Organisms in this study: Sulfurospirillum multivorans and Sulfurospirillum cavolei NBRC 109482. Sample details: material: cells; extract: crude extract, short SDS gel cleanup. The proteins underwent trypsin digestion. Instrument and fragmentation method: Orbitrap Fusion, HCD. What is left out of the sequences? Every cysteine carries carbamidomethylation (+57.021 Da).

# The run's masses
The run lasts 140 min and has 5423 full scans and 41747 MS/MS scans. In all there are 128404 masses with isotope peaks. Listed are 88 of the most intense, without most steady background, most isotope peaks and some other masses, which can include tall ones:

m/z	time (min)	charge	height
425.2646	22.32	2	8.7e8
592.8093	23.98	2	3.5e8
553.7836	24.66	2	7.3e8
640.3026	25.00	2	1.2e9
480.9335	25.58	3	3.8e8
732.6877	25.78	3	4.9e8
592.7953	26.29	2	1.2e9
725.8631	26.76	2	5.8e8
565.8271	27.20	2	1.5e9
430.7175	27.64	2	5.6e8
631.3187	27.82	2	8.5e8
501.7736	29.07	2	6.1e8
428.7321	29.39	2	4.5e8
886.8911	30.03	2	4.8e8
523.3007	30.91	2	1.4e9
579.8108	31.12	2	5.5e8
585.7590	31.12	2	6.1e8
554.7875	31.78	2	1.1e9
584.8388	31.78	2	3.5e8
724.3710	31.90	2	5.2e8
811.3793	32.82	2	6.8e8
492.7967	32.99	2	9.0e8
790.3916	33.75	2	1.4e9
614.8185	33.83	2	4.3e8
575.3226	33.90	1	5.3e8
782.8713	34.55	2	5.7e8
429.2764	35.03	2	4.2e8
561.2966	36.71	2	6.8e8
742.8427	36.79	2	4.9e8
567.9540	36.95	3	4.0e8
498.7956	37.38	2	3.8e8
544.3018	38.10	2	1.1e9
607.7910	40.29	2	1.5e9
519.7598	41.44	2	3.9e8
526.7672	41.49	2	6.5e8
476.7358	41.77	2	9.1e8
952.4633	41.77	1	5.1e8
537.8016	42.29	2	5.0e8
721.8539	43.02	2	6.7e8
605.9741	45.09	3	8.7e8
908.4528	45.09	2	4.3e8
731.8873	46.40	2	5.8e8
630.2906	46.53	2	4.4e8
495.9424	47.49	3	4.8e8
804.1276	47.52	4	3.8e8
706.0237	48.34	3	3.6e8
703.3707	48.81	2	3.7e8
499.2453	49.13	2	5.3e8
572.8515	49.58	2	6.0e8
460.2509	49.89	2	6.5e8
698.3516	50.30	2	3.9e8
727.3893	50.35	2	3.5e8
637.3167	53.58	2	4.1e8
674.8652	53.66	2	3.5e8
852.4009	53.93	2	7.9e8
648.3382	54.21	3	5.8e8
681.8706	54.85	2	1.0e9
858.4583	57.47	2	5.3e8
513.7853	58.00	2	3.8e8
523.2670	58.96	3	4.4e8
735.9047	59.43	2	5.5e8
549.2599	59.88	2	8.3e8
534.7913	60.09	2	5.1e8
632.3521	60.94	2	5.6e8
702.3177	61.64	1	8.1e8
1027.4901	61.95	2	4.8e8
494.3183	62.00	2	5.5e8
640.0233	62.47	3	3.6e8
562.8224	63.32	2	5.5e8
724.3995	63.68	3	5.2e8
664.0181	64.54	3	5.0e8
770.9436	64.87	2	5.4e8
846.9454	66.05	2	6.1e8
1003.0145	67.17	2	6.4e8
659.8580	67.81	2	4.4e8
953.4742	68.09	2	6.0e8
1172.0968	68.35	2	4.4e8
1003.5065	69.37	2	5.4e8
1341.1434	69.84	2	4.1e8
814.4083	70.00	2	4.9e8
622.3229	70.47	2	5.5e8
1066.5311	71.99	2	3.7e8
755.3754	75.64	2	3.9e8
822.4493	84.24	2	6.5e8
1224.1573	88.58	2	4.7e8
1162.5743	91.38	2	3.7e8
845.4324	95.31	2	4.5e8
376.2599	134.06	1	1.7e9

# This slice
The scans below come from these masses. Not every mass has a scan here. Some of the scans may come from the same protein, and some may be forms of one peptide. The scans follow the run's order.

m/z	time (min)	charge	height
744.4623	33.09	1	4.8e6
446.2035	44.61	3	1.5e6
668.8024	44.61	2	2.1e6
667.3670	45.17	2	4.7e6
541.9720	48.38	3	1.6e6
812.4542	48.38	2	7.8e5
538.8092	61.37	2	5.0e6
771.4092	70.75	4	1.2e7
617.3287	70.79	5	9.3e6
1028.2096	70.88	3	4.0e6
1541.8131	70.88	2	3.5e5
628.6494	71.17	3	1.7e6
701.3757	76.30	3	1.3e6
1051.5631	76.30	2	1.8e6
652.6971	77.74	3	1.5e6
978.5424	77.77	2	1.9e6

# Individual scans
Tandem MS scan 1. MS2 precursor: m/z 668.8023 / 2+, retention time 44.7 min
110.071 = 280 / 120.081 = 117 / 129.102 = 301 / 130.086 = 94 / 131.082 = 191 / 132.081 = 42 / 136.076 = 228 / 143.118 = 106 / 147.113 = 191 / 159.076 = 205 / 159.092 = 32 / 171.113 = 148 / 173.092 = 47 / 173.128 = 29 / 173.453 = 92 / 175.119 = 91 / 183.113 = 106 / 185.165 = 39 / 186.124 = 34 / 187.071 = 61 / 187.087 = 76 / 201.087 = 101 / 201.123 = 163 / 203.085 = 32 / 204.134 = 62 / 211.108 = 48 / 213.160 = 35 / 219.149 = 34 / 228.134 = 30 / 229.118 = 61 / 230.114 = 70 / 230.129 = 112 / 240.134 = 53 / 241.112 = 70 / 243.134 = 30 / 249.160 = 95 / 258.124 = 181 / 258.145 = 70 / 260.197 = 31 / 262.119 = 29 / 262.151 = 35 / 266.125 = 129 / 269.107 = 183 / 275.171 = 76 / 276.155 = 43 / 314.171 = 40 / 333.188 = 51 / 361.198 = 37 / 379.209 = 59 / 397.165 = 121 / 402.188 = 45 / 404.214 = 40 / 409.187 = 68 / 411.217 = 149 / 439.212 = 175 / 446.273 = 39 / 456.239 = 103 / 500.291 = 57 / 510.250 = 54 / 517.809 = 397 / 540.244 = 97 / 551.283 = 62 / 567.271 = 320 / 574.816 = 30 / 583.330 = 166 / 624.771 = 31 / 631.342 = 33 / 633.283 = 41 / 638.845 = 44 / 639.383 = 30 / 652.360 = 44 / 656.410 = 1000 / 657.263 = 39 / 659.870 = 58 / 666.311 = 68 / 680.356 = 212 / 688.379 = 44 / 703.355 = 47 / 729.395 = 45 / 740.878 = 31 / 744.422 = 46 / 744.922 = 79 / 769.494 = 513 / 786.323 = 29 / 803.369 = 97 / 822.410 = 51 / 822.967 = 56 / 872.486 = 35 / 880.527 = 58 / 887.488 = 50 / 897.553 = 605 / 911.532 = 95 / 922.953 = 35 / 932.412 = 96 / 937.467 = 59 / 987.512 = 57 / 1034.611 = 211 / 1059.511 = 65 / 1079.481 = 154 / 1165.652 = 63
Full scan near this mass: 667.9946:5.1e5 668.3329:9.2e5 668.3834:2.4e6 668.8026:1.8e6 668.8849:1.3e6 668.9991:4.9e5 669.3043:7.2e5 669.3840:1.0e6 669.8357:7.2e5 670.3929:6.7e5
Labelled peaks: [(147.113, "y1"), (276.155, "y2"), (551.283, "y5"), (666.311, "y6"), (803.369, "y7"), (402.188, "y7++"), (932.412, "y8"), (1079.481, "y9"), (540.244, "y9++"), (633.283, "y10++"), (258.124, "b2"), (786.323, "b6"), (129.102, "y1-H2O"), (130.086, "y1-NH3"), (258.145, "y2-H2O"), (624.771, "y10-NH3++"), (230.129, "a2"), (110.071, "immonium H"), (120.081, "immonium F"), (159.092, "immonium W")]
Ranking:
1. AWFEHDAGFEK - confident, 99%
Protein: UDP-N-acetylglucosamine--N-acetylmuramyl-(pentapeptide) pyrophosphoryl-undecaprenol N-acetylglucosamine transferase (murG, A0AA86DYS4)

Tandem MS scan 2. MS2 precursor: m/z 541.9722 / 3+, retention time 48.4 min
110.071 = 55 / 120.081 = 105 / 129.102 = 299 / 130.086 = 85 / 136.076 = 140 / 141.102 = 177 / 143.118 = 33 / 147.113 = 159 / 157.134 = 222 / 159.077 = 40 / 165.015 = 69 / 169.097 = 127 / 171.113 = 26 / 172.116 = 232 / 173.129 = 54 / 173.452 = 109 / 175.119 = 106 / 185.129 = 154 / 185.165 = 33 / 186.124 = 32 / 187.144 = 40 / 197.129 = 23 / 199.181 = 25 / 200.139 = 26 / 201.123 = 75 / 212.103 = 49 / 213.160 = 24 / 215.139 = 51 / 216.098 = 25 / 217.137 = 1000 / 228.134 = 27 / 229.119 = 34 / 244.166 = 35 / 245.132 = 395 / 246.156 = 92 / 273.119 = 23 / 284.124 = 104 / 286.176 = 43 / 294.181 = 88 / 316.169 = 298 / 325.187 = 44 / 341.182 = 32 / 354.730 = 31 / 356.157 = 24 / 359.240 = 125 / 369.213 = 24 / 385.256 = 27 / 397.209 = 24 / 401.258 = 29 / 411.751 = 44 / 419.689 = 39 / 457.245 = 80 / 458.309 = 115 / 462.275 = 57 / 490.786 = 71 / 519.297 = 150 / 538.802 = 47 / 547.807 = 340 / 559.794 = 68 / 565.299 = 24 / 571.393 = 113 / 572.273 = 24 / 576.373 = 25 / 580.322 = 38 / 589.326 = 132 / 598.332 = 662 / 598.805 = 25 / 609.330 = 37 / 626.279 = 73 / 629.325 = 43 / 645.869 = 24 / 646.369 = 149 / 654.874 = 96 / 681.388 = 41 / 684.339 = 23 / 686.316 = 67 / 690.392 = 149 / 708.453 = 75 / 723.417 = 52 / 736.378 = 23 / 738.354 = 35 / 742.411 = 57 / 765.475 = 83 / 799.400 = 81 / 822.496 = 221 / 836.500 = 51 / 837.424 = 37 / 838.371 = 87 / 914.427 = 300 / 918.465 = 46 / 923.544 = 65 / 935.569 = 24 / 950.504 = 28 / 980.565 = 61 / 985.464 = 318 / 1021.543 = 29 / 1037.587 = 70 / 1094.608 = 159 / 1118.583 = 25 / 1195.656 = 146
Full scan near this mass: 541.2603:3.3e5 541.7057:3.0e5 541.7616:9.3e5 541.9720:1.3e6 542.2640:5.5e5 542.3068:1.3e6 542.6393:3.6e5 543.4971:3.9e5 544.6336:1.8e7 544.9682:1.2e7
Labelled peaks: [(175.119, "y1"), (246.156, "y2"), (359.240, "y3"), (458.309, "y4"), (571.393, "y5"), (708.453, "y6"), (354.730, "y6++"), (765.475, "y7"), (822.496, "y8"), (411.751, "y8++"), (923.544, "y9"), (462.275, "y9++"), (980.565, "y10"), (490.786, "y10++"), (1037.587, "y11"), (519.297, "y11++"), (1094.608, "y12"), (547.807, "y12++"), (1195.656, "y13"), (598.332, "y13++"), (654.874, "y14++"), (690.392, "y15++"), (245.132, "b2"), (316.169, "b3"), (538.802, "y12-H2O++"), (589.326, "y13-H2O++"), (645.869, "y14-H2O++"), (681.388, "y15-H2O++"), (217.137, "a2"), (157.134, "internal IA-CO"), (159.077, "internal TG"), (185.129, "internal IA"), (185.165, "internal LV-CO"), (187.144, "internal IT-CO"), (197.129, "internal IT-H2O"), (213.160, "internal LV"), (215.139, "internal IT"), (216.098, "internal TGG"), (273.119, "internal TGGG"), (286.176, "internal AIT"), (110.071, "immonium H")]
Ranking:
1. MIAITGGGTGGHLVIAR - confident, 99%
Protein: UDP-N-acetylglucosamine--N-acetylmuramyl-(pentapeptide) pyrophosphoryl-undecaprenol N-acetylglucosamine transferase (murG, A0AA86DYS4)
Probably mixed in: PADLNDYFK, 2+, precursor 541.76. Ions: y1 147.113, b2 169.097, b3 284.124, y2 294.181, b4 397.209, y3 457.245, y4 572.273, b6 626.279, y5 686.316, y6 799.400, y7 914.427, y8 985.464

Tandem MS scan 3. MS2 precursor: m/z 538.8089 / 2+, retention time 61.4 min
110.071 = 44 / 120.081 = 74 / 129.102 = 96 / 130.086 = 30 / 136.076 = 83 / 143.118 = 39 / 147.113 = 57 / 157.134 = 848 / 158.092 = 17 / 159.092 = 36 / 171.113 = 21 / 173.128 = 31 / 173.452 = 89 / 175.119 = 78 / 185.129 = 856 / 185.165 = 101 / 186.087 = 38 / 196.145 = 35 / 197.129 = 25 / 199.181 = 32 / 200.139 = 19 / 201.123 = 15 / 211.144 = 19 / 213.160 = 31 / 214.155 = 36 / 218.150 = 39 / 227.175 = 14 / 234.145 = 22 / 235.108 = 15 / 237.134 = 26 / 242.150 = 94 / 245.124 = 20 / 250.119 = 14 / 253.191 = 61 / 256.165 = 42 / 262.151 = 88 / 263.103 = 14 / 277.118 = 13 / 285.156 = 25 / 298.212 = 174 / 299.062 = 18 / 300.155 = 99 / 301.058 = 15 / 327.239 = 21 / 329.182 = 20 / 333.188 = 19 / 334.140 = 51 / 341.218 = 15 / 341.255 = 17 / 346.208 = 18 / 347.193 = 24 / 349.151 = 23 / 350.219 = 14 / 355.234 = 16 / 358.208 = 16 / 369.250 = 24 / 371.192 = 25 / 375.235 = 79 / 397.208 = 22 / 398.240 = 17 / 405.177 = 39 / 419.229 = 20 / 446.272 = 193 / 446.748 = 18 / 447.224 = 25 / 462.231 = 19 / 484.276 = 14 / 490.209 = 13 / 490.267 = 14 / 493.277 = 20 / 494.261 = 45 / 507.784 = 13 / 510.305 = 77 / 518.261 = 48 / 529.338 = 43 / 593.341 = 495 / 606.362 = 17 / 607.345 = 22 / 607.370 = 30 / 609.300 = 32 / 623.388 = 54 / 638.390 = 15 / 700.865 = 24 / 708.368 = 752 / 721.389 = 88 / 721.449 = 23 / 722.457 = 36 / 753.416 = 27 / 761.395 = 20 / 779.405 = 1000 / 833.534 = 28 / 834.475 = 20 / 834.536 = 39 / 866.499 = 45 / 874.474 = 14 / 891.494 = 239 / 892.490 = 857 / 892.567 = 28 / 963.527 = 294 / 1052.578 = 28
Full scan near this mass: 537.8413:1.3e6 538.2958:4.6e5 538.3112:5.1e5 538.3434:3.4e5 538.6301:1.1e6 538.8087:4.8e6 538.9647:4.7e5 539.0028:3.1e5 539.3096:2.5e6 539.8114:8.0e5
Labelled peaks: [(175.119, "y1"), (262.151, "y2"), (375.235, "y3"), (446.272, "y4"), (593.341, "y5"), (708.368, "y6"), (779.405, "y7"), (892.490, "y8"), (446.748, "y8++"), (963.527, "y9"), (185.129, "b2"), (298.212, "b3"), (369.250, "b4"), (484.276, "b5"), (158.092, "y1-NH3"), (245.124, "y2-NH3"), (358.208, "y3-NH3"), (761.395, "y7-H2O"), (874.474, "y8-H2O"), (157.134, "a2"), (341.255, "a4"), (173.128, "internal IS-CO"), (201.123, "internal IS"), (235.108, "internal DF-CO"), (256.165, "internal ALA"), (263.103, "internal DF"), (300.155, "internal LAD"), (334.140, "internal ADF"), (371.192, "internal ALAD"), (405.177, "internal ADFA"), (419.229, "internal FAIS"), (447.224, "internal LADF"), (120.081, "immonium F")]
Ranking:
1. LALADFAISR - confident, 99%
Protein: UDP-N-acetylglucosamine--N-acetylmuramyl-(pentapeptide) pyrophosphoryl-undecaprenol N-acetylglucosamine transferase (murG, A0AA86DYS4)
Probably mixed in: QILIIFAGAK, 2+, precursor 537.34. Ions: y1 147.113, y2 218.150, b2 242.150, y4 346.208, b3 355.234, y5 493.277, y6 606.362

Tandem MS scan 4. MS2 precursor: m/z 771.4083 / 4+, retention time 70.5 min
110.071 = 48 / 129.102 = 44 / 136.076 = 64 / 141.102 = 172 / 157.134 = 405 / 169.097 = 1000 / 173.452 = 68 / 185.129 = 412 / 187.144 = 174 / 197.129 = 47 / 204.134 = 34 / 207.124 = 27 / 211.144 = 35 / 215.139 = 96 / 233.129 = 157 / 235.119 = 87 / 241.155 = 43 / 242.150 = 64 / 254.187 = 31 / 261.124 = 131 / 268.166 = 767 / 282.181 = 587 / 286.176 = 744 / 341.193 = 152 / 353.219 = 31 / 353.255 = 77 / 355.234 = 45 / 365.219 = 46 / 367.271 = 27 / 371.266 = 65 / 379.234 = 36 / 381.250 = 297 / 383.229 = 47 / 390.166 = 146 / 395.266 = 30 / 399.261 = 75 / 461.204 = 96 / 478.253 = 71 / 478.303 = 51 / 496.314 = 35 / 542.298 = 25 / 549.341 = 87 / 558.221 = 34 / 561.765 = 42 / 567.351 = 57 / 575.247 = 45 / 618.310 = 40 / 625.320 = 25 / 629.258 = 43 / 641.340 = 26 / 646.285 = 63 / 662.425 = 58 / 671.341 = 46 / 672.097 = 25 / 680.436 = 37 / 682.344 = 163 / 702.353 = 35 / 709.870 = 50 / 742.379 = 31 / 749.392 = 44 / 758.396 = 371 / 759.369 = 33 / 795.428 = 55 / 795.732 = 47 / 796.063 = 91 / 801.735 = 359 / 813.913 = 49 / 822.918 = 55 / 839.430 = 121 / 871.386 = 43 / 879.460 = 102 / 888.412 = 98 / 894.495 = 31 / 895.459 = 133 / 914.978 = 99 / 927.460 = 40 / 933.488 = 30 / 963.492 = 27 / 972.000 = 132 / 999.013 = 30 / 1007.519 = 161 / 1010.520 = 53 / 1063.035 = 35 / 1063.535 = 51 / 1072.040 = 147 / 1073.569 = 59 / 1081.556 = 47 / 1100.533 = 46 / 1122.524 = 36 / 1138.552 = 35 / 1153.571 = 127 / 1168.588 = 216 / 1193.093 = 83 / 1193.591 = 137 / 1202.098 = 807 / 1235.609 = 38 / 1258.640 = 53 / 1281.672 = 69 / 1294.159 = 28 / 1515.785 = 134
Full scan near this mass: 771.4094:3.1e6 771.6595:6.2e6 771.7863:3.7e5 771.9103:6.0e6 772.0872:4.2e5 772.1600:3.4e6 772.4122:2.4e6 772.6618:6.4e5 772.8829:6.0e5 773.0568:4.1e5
Labelled peaks: [(204.134, "y2"), (341.193, "y3"), (478.253, "y4"), (625.320, "y5"), (682.344, "y6"), (795.428, "y7"), (1010.520, "y9"), (1081.556, "y10"), (1168.588, "y11"), (1281.672, "y12"), (641.340, "y12++"), (709.870, "y13++"), (1515.785, "y14"), (758.396, "y14++"), (822.918, "y15++"), (879.460, "y16++"), (914.978, "y17++"), (972.000, "y18++"), (1007.519, "y19++"), (1072.040, "y20++"), (1153.571, "y21++"), (1202.098, "y22++"), (801.735, "y22+++"), (1258.640, "y23++"), (839.430, "y23+++"), (1294.159, "y24++"), (895.459, "y25+++"), (185.129, "b2"), (286.176, "b3"), (399.261, "b4"), (496.314, "b5"), (567.351, "b6"), (680.436, "b7"), (129.102, "y1-H2O"), (749.392, "y14-H2O++"), (813.913, "y15-H2O++"), (963.492, "y18-NH3++"), (999.013, "y19-NH3++"), (1063.035, "y20-H2O++"), (1193.093, "y22-H2O++"), (1193.591, "y22-NH3++"), (268.166, "b3-H2O"), (381.250, "b4-H2O"), (478.303, "b5-H2O"), (549.341, "b6-H2O"), (662.425, "b7-H2O"), (157.134, "a2"), (371.266, "a4"), (141.102, "internal PA-CO"), (169.097, "internal PA"), (187.144, "internal IT-CO"), (197.129, "internal IT-H2O"), (207.124, "internal PH-CO"), (211.144, "internal LP"), (215.139, "internal IT"), (233.129, "internal PY-CO"), (235.119, "internal PH"), (261.124, "internal PY"), (282.181, "internal LPA"), (379.234, "internal PALP"), (383.229, "internal TLPA"), (390.166, "internal PYE"), (395.266, "internal LPAL"), (461.204, "internal PYEA"), (542.298, "internal PALPY"), (575.247, "internal PYEAN"), (646.285, "internal PYEANA"), (671.341, "internal PALPYE"), (110.071, "immonium H"), (136.076, "immonium Y"), (1063.535, "y20-H2O++ M+1")]
Ranking:
1. AITLPALPYEANALEPHISANTLGFHHGK - confident, 99%
Protein: Superoxide dismutase (sodB, A0AA86AJV3)

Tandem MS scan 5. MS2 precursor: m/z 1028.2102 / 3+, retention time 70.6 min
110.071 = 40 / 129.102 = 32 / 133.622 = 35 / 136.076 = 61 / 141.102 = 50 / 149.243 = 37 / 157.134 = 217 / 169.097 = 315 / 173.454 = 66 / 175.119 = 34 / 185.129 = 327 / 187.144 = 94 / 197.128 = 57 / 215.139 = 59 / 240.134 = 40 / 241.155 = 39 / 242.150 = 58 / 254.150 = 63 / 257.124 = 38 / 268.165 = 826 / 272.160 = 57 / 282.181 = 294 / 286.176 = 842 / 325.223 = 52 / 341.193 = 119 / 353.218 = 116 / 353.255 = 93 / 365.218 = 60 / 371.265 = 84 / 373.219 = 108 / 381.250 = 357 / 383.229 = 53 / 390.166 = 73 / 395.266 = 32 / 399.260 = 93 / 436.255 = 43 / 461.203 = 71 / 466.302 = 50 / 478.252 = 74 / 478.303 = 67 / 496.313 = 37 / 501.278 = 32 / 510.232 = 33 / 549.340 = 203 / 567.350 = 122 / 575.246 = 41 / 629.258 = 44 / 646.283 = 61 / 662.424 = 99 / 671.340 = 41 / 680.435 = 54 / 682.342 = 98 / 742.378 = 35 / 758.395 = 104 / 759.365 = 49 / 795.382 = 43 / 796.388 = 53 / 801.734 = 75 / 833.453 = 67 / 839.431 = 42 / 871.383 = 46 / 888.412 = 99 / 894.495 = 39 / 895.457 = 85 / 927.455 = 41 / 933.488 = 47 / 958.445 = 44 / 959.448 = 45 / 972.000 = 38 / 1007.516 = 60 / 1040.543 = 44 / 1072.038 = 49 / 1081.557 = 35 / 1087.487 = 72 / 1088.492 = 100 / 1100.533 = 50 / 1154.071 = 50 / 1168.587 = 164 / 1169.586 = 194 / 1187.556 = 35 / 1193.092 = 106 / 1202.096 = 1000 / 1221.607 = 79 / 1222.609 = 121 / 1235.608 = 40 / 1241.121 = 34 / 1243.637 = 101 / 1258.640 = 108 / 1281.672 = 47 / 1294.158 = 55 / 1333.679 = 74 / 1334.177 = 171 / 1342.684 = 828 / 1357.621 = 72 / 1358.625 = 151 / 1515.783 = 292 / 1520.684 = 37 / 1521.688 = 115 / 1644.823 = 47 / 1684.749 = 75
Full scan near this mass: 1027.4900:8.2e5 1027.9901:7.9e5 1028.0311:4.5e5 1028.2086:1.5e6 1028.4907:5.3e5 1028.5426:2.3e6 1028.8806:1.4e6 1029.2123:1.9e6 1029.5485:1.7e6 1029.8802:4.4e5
Same neutral mass as scan 4, in a different charge state and at about the same time. Recurring here: that scan's y14, y14++, y18++, y19++, y20++, y22++, y23++ and y24++.
Labelled peaks: [(341.193, "y3"), (478.252, "y4"), (682.342, "y6"), (1081.557, "y10"), (1168.587, "y11"), (1281.672, "y12"), (1515.783, "y14"), (758.395, "y14++"), (1644.823, "y15"), (972.000, "y18++"), (1007.516, "y19++"), (1072.038, "y20++"), (1202.096, "y22++"), (1258.640, "y23++"), (1294.158, "y24++"), (1342.684, "y25++"), (185.129, "b2"), (286.176, "b3"), (399.260, "b4"), (496.313, "b5"), (567.350, "b6"), (680.435, "b7"), (129.102, "y1-H2O"), (1193.092, "y22-H2O++"), (1333.679, "y25-H2O++"), (1334.177, "y25-NH3++"), (268.165, "b3-H2O"), (381.250, "b4-H2O"), (478.303, "b5-H2O"), (549.340, "b6-H2O"), (662.424, "b7-H2O"), (157.134, "a2"), (371.265, "a4"), (141.102, "internal PA-CO"), (169.097, "internal PA"), (187.144, "internal IT-CO"), (197.128, "internal IT-H2O"), (215.139, "internal IT"), (257.124, "internal ANA"), (282.181, "internal LPA"), (383.229, "internal TLPA"), (390.166, "internal PYE"), (395.266, "internal LPAL"), (461.203, "internal PYEA"), (575.246, "internal PYEAN"), (646.283, "internal PYEANA"), (671.340, "internal PALPYE"), (110.071, "immonium H"), (136.076, "immonium Y"), (1169.586, "y11 M+1")]
Ranking:
1. AITLPALPYEANALEPHISANTLGFHHGK - confident, 99%
Protein: Superoxide dismutase (sodB, A0AA86AJV3)
Probably mixed in: IGTVYYGNVEYYMQPTR, 2+, precursor 1027.49. Ions: y1 175.119, b3 272.160, y3 373.219, y4 501.278, y6 795.382, y7 958.445, y8 1087.487, y11 1357.621, y12 1520.684

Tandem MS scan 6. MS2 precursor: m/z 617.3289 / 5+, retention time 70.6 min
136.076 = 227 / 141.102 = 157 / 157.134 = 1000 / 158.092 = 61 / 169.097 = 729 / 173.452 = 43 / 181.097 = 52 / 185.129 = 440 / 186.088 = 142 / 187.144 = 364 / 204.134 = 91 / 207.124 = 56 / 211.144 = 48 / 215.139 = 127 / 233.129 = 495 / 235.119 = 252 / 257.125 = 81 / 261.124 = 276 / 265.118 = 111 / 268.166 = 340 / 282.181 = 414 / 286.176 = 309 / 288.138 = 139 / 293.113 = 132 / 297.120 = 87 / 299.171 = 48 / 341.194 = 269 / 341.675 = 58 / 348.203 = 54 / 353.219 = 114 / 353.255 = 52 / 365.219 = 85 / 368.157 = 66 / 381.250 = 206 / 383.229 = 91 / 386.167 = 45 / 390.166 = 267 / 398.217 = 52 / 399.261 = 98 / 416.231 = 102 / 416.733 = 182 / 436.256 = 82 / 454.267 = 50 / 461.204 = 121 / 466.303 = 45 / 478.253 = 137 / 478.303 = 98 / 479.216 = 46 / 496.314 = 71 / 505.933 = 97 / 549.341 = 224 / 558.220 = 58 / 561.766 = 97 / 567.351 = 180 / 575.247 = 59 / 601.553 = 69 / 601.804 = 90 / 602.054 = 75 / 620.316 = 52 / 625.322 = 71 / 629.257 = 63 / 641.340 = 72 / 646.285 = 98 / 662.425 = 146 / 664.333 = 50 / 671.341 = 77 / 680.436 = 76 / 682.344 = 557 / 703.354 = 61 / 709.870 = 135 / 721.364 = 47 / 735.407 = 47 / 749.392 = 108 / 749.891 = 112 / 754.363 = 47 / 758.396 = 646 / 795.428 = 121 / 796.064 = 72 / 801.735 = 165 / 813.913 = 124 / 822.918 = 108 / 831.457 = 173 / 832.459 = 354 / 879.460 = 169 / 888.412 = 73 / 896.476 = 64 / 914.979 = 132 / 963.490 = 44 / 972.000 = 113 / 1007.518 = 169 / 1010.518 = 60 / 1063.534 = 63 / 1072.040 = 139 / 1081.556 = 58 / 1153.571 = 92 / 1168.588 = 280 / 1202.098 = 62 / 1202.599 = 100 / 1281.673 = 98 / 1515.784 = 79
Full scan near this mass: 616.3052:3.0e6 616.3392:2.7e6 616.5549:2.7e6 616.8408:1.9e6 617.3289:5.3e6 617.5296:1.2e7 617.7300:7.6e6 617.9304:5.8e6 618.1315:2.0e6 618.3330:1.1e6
The same neutral mass as scan 5, at another charge and at about the same time. Shared peaks include that scan's y11, y12, y14, y14++, y18++, y19++, y20++ and y22++.
Labelled peaks: [(204.134, "y2"), (341.194, "y3"), (478.253, "y4"), (625.322, "y5"), (682.344, "y6"), (341.675, "y6++"), (795.428, "y7"), (398.217, "y7++"), (896.476, "y8"), (1010.518, "y9"), (1081.556, "y10"), (1168.588, "y11"), (1281.673, "y12"), (641.340, "y12++"), (709.870, "y13++"), (1515.784, "y14"), (758.396, "y14++"), (505.933, "y14+++"), (822.918, "y15++"), (879.460, "y16++"), (914.979, "y17++"), (972.000, "y18++"), (1007.518, "y19++"), (1072.040, "y20++"), (1153.571, "y21++"), (1202.098, "y22++"), (801.735, "y22+++"), (185.129, "b2"), (286.176, "b3"), (399.261, "b4"), (496.314, "b5"), (567.351, "b6"), (680.436, "b7"), (749.392, "y14-H2O++"), (813.913, "y15-H2O++"), (963.490, "y18-NH3++"), (268.166, "b3-H2O"), (381.250, "b4-H2O"), (478.303, "b5-H2O"), (549.341, "b6-H2O"), (662.425, "b7-H2O"), (157.134, "a2"), (141.102, "internal PA-CO"), (158.092, "internal AN-CO"), (169.097, "internal PA"), (186.088, "internal AN"), (187.144, "internal IT-CO"), (207.124, "internal PH-CO"), (211.144, "internal LP"), (215.139, "internal IT"), (233.129, "internal PY-CO"), (235.119, "internal PH"), (257.125, "internal ANA"), (261.124, "internal PY"), (265.118, "internal YE-CO"), (282.181, "internal LPA"), (293.113, "internal YE"), (299.171, "internal NAL"), (348.203, "internal PHI"), (383.229, "internal TLPA"), (386.167, "internal EANA"), (390.166, "internal PYE"), (461.204, "internal PYEA"), (479.216, "internal GFHH"), (575.247, "internal PYEAN"), (620.316, "internal PHISAN"), (646.285, "internal PYEANA"), (671.341, "internal PALPYE"), (136.076, "immonium Y"), (749.891, "y14-H2O++ M+1"), (1202.599, "y22++ M+1")]
Ranking:
1. AITLPALPYEANALEPHISANTLGFHHGK - confident, 99%
Protein: Superoxide dismutase (sodB, A0AA86AJV3)

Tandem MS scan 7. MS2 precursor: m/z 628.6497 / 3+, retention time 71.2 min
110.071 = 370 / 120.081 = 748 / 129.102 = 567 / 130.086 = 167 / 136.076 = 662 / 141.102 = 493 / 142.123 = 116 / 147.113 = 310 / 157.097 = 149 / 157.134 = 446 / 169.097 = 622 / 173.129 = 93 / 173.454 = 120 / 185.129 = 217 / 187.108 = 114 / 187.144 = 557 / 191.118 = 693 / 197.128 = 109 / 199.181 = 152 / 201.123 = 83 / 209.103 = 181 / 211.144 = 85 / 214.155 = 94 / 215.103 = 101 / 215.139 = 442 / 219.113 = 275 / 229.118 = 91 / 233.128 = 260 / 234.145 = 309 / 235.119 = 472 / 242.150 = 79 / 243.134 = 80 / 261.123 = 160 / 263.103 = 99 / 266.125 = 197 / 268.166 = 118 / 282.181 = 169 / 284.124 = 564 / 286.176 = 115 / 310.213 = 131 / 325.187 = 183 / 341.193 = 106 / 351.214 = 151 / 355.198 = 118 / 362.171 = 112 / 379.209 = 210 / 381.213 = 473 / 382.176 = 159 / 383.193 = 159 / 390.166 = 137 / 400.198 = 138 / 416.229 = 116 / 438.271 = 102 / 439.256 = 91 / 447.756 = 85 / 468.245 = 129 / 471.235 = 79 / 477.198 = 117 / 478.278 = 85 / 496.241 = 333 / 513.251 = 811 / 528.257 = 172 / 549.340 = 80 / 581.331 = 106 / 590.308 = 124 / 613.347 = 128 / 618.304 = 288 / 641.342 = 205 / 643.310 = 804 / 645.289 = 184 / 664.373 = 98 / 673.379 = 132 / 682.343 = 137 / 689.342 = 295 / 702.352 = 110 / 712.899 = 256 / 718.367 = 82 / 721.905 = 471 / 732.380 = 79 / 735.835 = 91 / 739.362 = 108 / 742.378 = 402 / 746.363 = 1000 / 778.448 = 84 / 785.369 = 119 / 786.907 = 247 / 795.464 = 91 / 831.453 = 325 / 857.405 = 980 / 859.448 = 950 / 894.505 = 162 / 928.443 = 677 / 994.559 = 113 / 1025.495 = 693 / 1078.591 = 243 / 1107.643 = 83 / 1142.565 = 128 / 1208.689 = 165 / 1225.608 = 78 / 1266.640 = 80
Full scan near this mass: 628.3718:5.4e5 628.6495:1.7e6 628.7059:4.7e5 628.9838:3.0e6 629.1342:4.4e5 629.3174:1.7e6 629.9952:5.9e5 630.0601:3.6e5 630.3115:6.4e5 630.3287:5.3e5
Labelled peaks: [(147.113, "y1"), (234.145, "y2"), (381.213, "y3"), (496.241, "y4"), (643.310, "y5"), (742.378, "y6"), (857.405, "y7"), (928.443, "y8"), (1025.495, "y9"), (513.251, "y9++"), (1266.640, "y12"), (702.352, "y13++"), (219.113, "b2"), (382.176, "b3"), (618.304, "b5"), (689.342, "b6"), (746.363, "b7"), (859.448, "b8"), (1142.565, "b11"), (129.102, "y1-H2O"), (130.086, "y1-NH3"), (191.118, "a2"), (590.308, "a5"), (718.367, "a7"), (831.453, "a8"), (141.102, "internal PA-CO"), (169.097, "internal PA"), (187.108, "internal DV-CO"), (209.103, "internal HA"), (211.144, "internal IP"), (215.103, "internal DV"), (242.150, "internal AGI"), (263.103, "internal FD"), (266.125, "internal HAG"), (268.166, "internal GIP"), (282.181, "internal IPA"), (284.124, "internal PAD"), (362.171, "internal DVF"), (379.209, "internal HAGI"), (383.193, "internal PADV"), (400.198, "internal YVH"), (471.235, "internal YVHA"), (477.198, "internal DVFD"), (645.289, "internal PADVFD"), (110.071, "immonium H"), (120.081, "immonium F"), (136.076, "immonium Y")]
Ranking:
1. AFYVHAGIPADVFDFSK - confident, 99%
Protein: UDP-N-acetylglucosamine--N-acetylmuramyl-(pentapeptide) pyrophosphoryl-undecaprenol N-acetylglucosamine transferase (murG, A0AA86DYS4)
Probably mixed in: LTIIPHTLAQTLIGTYK, 3+, precursor 628.37. Ions: b2 215.139, y4 468.245, y5 581.331, y7 795.464, y9 994.559, y10 1107.643, y11 1208.689

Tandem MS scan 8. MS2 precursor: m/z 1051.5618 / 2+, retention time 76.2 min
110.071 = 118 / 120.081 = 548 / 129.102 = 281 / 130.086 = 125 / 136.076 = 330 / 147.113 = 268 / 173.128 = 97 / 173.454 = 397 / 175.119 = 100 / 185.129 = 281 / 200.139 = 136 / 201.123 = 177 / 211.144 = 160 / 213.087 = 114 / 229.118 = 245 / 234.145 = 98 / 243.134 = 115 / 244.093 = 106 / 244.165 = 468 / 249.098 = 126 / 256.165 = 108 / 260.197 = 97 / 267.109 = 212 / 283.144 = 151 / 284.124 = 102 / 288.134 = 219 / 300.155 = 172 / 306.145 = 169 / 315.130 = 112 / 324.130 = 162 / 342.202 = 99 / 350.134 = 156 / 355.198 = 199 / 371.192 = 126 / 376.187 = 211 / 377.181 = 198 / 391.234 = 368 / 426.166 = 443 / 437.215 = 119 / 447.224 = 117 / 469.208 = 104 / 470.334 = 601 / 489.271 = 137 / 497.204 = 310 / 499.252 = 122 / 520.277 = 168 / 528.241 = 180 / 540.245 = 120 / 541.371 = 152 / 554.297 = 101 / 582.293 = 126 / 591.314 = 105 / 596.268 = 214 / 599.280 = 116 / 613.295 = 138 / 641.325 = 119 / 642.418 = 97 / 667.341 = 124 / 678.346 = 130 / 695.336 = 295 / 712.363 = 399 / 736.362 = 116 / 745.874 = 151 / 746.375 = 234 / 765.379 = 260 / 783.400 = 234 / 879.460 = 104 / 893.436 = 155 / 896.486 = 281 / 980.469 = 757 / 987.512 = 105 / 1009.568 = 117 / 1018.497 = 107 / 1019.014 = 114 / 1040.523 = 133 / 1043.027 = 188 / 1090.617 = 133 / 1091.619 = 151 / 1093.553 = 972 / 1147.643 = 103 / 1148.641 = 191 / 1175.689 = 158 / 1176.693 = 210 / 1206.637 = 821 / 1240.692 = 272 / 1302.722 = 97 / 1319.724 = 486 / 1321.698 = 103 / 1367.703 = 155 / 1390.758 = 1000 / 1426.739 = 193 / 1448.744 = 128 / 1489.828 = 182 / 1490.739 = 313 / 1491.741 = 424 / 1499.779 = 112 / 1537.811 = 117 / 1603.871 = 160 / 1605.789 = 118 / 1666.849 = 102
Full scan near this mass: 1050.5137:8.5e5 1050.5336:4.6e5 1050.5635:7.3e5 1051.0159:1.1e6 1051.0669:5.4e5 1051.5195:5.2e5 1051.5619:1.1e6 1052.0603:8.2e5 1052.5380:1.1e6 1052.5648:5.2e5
Labelled peaks: [(147.113, "y1"), (244.165, "y2"), (520.277, "y4"), (591.314, "y5"), (678.346, "y6"), (765.379, "y7"), (893.436, "y8"), (980.469, "y9"), (1093.553, "y10"), (1206.637, "y11"), (1319.724, "y12"), (1390.758, "y13"), (1489.828, "y14"), (1603.871, "y15"), (185.129, "b2"), (256.165, "b3"), (371.192, "b4"), (499.252, "b5"), (613.295, "b6"), (712.363, "b7"), (783.400, "b8"), (896.486, "b9"), (1009.568, "b10"), (129.102, "y1-H2O"), (130.086, "y1-NH3"), (355.198, "y3-H2O"), (596.268, "b6-NH3"), (695.336, "b7-NH3"), (879.460, "b9-NH3"), (173.128, "internal LS-CO"), (201.123, "internal LS"), (244.093, "internal DQ"), (288.134, "internal SAF-H2O"), (300.155, "internal LAD"), (306.145, "internal SAF"), (315.130, "internal ADQ"), (120.081, "immonium F")]
Ranking:
1. ALADQNVALILSQSSAFEPK - confident, 99%
Protein: UDP-N-acetylglucosamine--N-acetylmuramyl-(pentapeptide) pyrophosphoryl-undecaprenol N-acetylglucosamine transferase (murG, A0AA86DYS4)

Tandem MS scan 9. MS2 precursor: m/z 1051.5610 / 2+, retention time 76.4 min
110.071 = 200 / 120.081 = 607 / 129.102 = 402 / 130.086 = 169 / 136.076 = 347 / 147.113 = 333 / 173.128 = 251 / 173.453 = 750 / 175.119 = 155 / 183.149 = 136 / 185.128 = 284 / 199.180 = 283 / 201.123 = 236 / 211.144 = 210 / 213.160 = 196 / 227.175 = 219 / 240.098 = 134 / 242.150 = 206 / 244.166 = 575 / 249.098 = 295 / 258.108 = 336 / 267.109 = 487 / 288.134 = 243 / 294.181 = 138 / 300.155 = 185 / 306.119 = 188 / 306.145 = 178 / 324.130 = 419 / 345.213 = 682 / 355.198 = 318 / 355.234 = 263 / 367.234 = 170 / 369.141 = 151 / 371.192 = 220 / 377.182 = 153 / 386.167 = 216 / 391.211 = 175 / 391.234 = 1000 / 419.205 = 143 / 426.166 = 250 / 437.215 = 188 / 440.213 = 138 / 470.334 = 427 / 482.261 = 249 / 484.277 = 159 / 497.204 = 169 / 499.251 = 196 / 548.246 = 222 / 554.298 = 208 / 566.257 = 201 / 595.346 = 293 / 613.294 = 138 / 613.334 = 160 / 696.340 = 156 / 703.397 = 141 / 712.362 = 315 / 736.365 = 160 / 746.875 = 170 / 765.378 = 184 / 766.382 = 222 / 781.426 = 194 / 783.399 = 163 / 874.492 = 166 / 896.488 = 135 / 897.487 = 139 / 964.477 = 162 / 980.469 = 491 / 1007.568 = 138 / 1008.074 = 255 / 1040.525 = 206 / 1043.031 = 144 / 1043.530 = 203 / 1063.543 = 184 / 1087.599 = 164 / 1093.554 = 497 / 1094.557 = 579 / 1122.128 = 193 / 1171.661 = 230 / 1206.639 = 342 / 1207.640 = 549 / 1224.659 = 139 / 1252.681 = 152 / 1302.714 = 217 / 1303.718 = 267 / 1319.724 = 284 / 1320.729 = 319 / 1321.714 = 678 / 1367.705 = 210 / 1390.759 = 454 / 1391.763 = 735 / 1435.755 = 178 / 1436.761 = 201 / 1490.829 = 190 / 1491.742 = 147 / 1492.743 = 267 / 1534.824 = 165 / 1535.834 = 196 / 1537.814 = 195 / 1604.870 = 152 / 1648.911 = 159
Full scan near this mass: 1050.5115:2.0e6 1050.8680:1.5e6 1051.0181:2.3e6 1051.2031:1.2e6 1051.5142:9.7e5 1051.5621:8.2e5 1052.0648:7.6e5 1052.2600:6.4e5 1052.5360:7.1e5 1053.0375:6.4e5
Same precursor as scan 8 and at about the same time. Recurring here: scan 8's y1, y2, y7, y9, y10, y11, y12 and y13.
Labelled peaks: [(147.113, "y1"), (244.166, "y2"), (765.378, "y7"), (980.469, "y9"), (1093.554, "y10"), (1206.639, "y11"), (1319.724, "y12"), (1390.759, "y13"), (185.128, "b2"), (371.192, "b4"), (499.251, "b5"), (613.294, "b6"), (712.362, "b7"), (783.399, "b8"), (896.488, "b9"), (129.102, "y1-H2O"), (130.086, "y1-NH3"), (355.198, "y3-H2O"), (288.134, "internal SAF-H2O"), (300.155, "internal LAD"), (306.145, "internal SAF"), (120.081, "immonium F"), (897.487, "b9 M+1"), (1094.557, "y10 M+1"), (1320.729, "y12 M+1"), (1391.763, "y13 M+1")]
Ranking:
1. ALADQNVALILSQSSAFEPK - confident, 98%
Protein: UDP-N-acetylglucosamine--N-acetylmuramyl-(pentapeptide) pyrophosphoryl-undecaprenol N-acetylglucosamine transferase (murG, A0AA86DYS4)

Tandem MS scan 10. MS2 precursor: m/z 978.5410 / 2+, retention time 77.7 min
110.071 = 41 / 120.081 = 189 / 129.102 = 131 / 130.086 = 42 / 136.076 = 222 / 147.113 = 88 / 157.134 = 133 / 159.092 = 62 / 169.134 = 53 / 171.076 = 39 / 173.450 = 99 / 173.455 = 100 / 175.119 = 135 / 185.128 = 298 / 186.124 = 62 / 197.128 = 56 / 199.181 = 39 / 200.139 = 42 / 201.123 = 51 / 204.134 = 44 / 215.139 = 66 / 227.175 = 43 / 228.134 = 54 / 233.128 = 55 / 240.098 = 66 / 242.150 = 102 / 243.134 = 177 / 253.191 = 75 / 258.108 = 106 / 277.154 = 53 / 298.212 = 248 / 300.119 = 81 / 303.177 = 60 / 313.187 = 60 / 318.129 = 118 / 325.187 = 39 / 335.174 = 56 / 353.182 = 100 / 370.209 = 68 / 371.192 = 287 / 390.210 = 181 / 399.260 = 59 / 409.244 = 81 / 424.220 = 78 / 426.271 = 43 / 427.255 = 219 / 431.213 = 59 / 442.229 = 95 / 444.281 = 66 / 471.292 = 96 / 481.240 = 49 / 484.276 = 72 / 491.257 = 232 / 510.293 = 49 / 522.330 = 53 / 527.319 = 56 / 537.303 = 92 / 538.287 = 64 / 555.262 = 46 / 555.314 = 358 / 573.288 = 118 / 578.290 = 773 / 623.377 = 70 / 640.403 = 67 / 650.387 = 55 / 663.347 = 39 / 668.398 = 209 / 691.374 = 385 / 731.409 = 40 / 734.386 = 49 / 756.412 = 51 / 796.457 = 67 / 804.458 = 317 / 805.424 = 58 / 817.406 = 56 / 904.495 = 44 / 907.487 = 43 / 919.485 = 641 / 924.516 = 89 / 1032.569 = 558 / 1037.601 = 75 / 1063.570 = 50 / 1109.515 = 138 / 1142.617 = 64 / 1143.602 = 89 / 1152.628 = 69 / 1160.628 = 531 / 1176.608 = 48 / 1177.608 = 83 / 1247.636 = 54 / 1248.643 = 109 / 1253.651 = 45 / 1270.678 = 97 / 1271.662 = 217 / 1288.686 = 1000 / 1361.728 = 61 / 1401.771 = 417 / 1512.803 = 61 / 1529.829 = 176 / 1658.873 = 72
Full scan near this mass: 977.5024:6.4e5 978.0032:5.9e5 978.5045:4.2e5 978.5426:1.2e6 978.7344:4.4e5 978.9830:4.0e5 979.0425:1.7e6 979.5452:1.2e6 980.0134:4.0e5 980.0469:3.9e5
Labelled peaks: [(175.119, "y1"), (303.177, "y2"), (390.210, "y3"), (491.257, "y4"), (578.290, "y5"), (691.374, "y6"), (804.458, "y7"), (919.485, "y8"), (1032.569, "y9"), (1160.628, "y10"), (1288.686, "y11"), (1401.771, "y12"), (1529.829, "y13"), (1658.873, "y14"), (185.128, "b2"), (298.212, "b3"), (427.255, "b4"), (555.314, "b5"), (668.398, "b6"), (796.457, "b7"), (924.516, "b8"), (1037.601, "b9"), (1152.628, "b10"), (1142.617, "y10-H2O"), (1143.602, "y10-NH3"), (1270.678, "y11-H2O"), (1271.662, "y11-NH3"), (1512.803, "y13-NH3"), (756.412, "y13-H2O++"), (409.244, "b4-H2O"), (537.303, "b5-H2O"), (538.287, "b5-NH3"), (650.387, "b6-H2O"), (907.487, "b8-NH3"), (157.134, "a2"), (399.260, "a4"), (527.319, "a5"), (640.403, "a6"), (199.181, "internal LL-CO"), (201.123, "internal LS"), (215.139, "internal LE-CO"), (227.175, "internal LL"), (240.098, "internal EQ-H2O"), (242.150, "internal QI"), (243.134, "internal LE"), (258.108, "internal EQ"), (353.182, "internal LEQ-H2O"), (370.209, "internal QIQ"), (371.192, "internal LEQ"), (484.276, "internal LLEQ")]
Ranking:
1. ALLEQIQQLDLLSTSQR - confident, 99%
Protein: UDP-N-acetylglucosamine--N-acetylmuramyl-(pentapeptide) pyrophosphoryl-undecaprenol N-acetylglucosamine transferase (murG, A0AA86DYS4)

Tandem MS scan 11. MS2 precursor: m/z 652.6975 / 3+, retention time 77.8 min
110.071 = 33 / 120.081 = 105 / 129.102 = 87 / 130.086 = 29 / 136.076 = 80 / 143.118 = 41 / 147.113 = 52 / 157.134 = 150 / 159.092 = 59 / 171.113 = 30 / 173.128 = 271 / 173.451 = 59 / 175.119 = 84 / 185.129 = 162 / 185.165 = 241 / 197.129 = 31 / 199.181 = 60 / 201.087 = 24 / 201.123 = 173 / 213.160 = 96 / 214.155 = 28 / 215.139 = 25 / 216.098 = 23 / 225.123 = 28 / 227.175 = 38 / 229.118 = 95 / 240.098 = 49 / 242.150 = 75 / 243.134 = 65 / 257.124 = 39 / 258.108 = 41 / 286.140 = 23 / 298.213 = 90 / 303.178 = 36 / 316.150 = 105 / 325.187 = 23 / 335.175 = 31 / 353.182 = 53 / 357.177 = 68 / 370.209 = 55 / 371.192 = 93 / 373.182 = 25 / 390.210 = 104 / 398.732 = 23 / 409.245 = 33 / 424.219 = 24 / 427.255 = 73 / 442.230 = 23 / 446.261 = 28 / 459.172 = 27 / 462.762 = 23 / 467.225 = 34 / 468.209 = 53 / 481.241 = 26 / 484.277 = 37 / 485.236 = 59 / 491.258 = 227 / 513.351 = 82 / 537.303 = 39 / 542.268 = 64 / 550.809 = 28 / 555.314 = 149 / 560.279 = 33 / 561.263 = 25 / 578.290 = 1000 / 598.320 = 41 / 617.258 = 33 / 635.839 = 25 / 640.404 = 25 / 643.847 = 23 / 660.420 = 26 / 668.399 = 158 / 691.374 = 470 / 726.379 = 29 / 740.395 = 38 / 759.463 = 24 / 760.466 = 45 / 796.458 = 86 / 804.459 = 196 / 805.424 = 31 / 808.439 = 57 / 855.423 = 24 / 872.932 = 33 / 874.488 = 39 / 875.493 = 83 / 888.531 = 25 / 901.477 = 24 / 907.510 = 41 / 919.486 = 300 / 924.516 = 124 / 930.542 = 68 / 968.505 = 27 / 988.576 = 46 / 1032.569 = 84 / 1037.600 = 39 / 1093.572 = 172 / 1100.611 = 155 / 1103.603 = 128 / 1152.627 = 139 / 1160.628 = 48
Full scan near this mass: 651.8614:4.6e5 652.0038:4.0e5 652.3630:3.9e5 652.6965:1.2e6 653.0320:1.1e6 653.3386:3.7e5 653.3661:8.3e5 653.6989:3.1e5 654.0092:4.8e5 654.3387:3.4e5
The same neutral mass as scan 10, in a different charge state and at about the same time. The peaks in common include scan 10's y3, y4, y5, y6, y7, y8, y9 and y10.
Labelled peaks: [(175.119, "y1"), (303.178, "y2"), (390.210, "y3"), (491.258, "y4"), (578.290, "y5"), (691.374, "y6"), (804.459, "y7"), (919.486, "y8"), (1032.569, "y9"), (1160.628, "y10"), (185.129, "b2"), (298.213, "b3"), (427.255, "b4"), (555.314, "b5"), (668.399, "b6"), (796.458, "b7"), (924.516, "b8"), (1037.600, "b9"), (1152.627, "b10"), (373.182, "y3-NH3"), (560.279, "y5-H2O"), (561.263, "y5-NH3"), (901.477, "y8-H2O"), (635.839, "y11-H2O++"), (409.245, "b4-H2O"), (537.303, "b5-H2O"), (157.134, "a2"), (640.404, "a6"), (173.128, "internal LS-CO"), (199.181, "internal LL-CO"), (201.123, "internal LS"), (214.155, "internal QI-CO"), (215.139, "internal LE-CO"), (216.098, "internal SQ"), (225.123, "internal LE-H2O"), (227.175, "internal LL"), (229.118, "internal LD"), (240.098, "internal EQ-H2O"), (242.150, "internal QI"), (243.134, "internal LE"), (257.124, "internal QQ"), (258.108, "internal EQ"), (353.182, "internal LEQ-H2O"), (357.177, "internal QLD"), (370.209, "internal QIQ"), (371.192, "internal LEQ"), (484.277, "internal LLEQ"), (485.236, "internal QQLD")]
Ranking:
1. ALLEQIQQLDLLSTSQR - confident, 99%
Protein: UDP-N-acetylglucosamine--N-acetylmuramyl-(pentapeptide) pyrophosphoryl-undecaprenol N-acetylglucosamine transferase (murG, A0AA86DYS4)

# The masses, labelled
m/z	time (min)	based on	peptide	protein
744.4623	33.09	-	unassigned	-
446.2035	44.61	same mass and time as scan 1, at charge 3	AWFEHDAGFEK	murG
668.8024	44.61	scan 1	AWFEHDAGFEK	murG
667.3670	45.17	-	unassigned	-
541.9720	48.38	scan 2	MIAITGGGTGGHLVIAR	murG
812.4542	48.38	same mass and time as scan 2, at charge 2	MIAITGGGTGGHLVIAR	murG
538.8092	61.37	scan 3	LALADFAISR	murG
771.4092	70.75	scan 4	AITLPALPYEANALEPHISANTLGFHHGK	sodB
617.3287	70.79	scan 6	AITLPALPYEANALEPHISANTLGFHHGK	sodB
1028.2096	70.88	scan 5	AITLPALPYEANALEPHISANTLGFHHGK	sodB
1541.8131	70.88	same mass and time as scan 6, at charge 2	AITLPALPYEANALEPHISANTLGFHHGK	sodB
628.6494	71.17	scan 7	AFYVHAGIPADVFDFSK	murG
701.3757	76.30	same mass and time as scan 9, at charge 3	ALADQNVALILSQSSAFEPK	murG
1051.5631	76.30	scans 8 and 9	ALADQNVALILSQSSAFEPK	murG
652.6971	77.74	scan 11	ALLEQIQQLDLLSTSQR	murG
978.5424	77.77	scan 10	ALLEQIQQLDLLSTSQR	murG

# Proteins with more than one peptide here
- Scans 1, 2, 3, 7, 8, 9, 10 and 11: 6 peptides of UDP-N-acetylglucosamine--N-acetylmuramyl-(pentapeptide) pyrophosphoryl-undecaprenol N-acetylglucosamine transferase (murG, A0AA86DYS4). These scans cover residues 1-17, 42-52, 216-232, 238-247 and 282-318 of its 345 residues.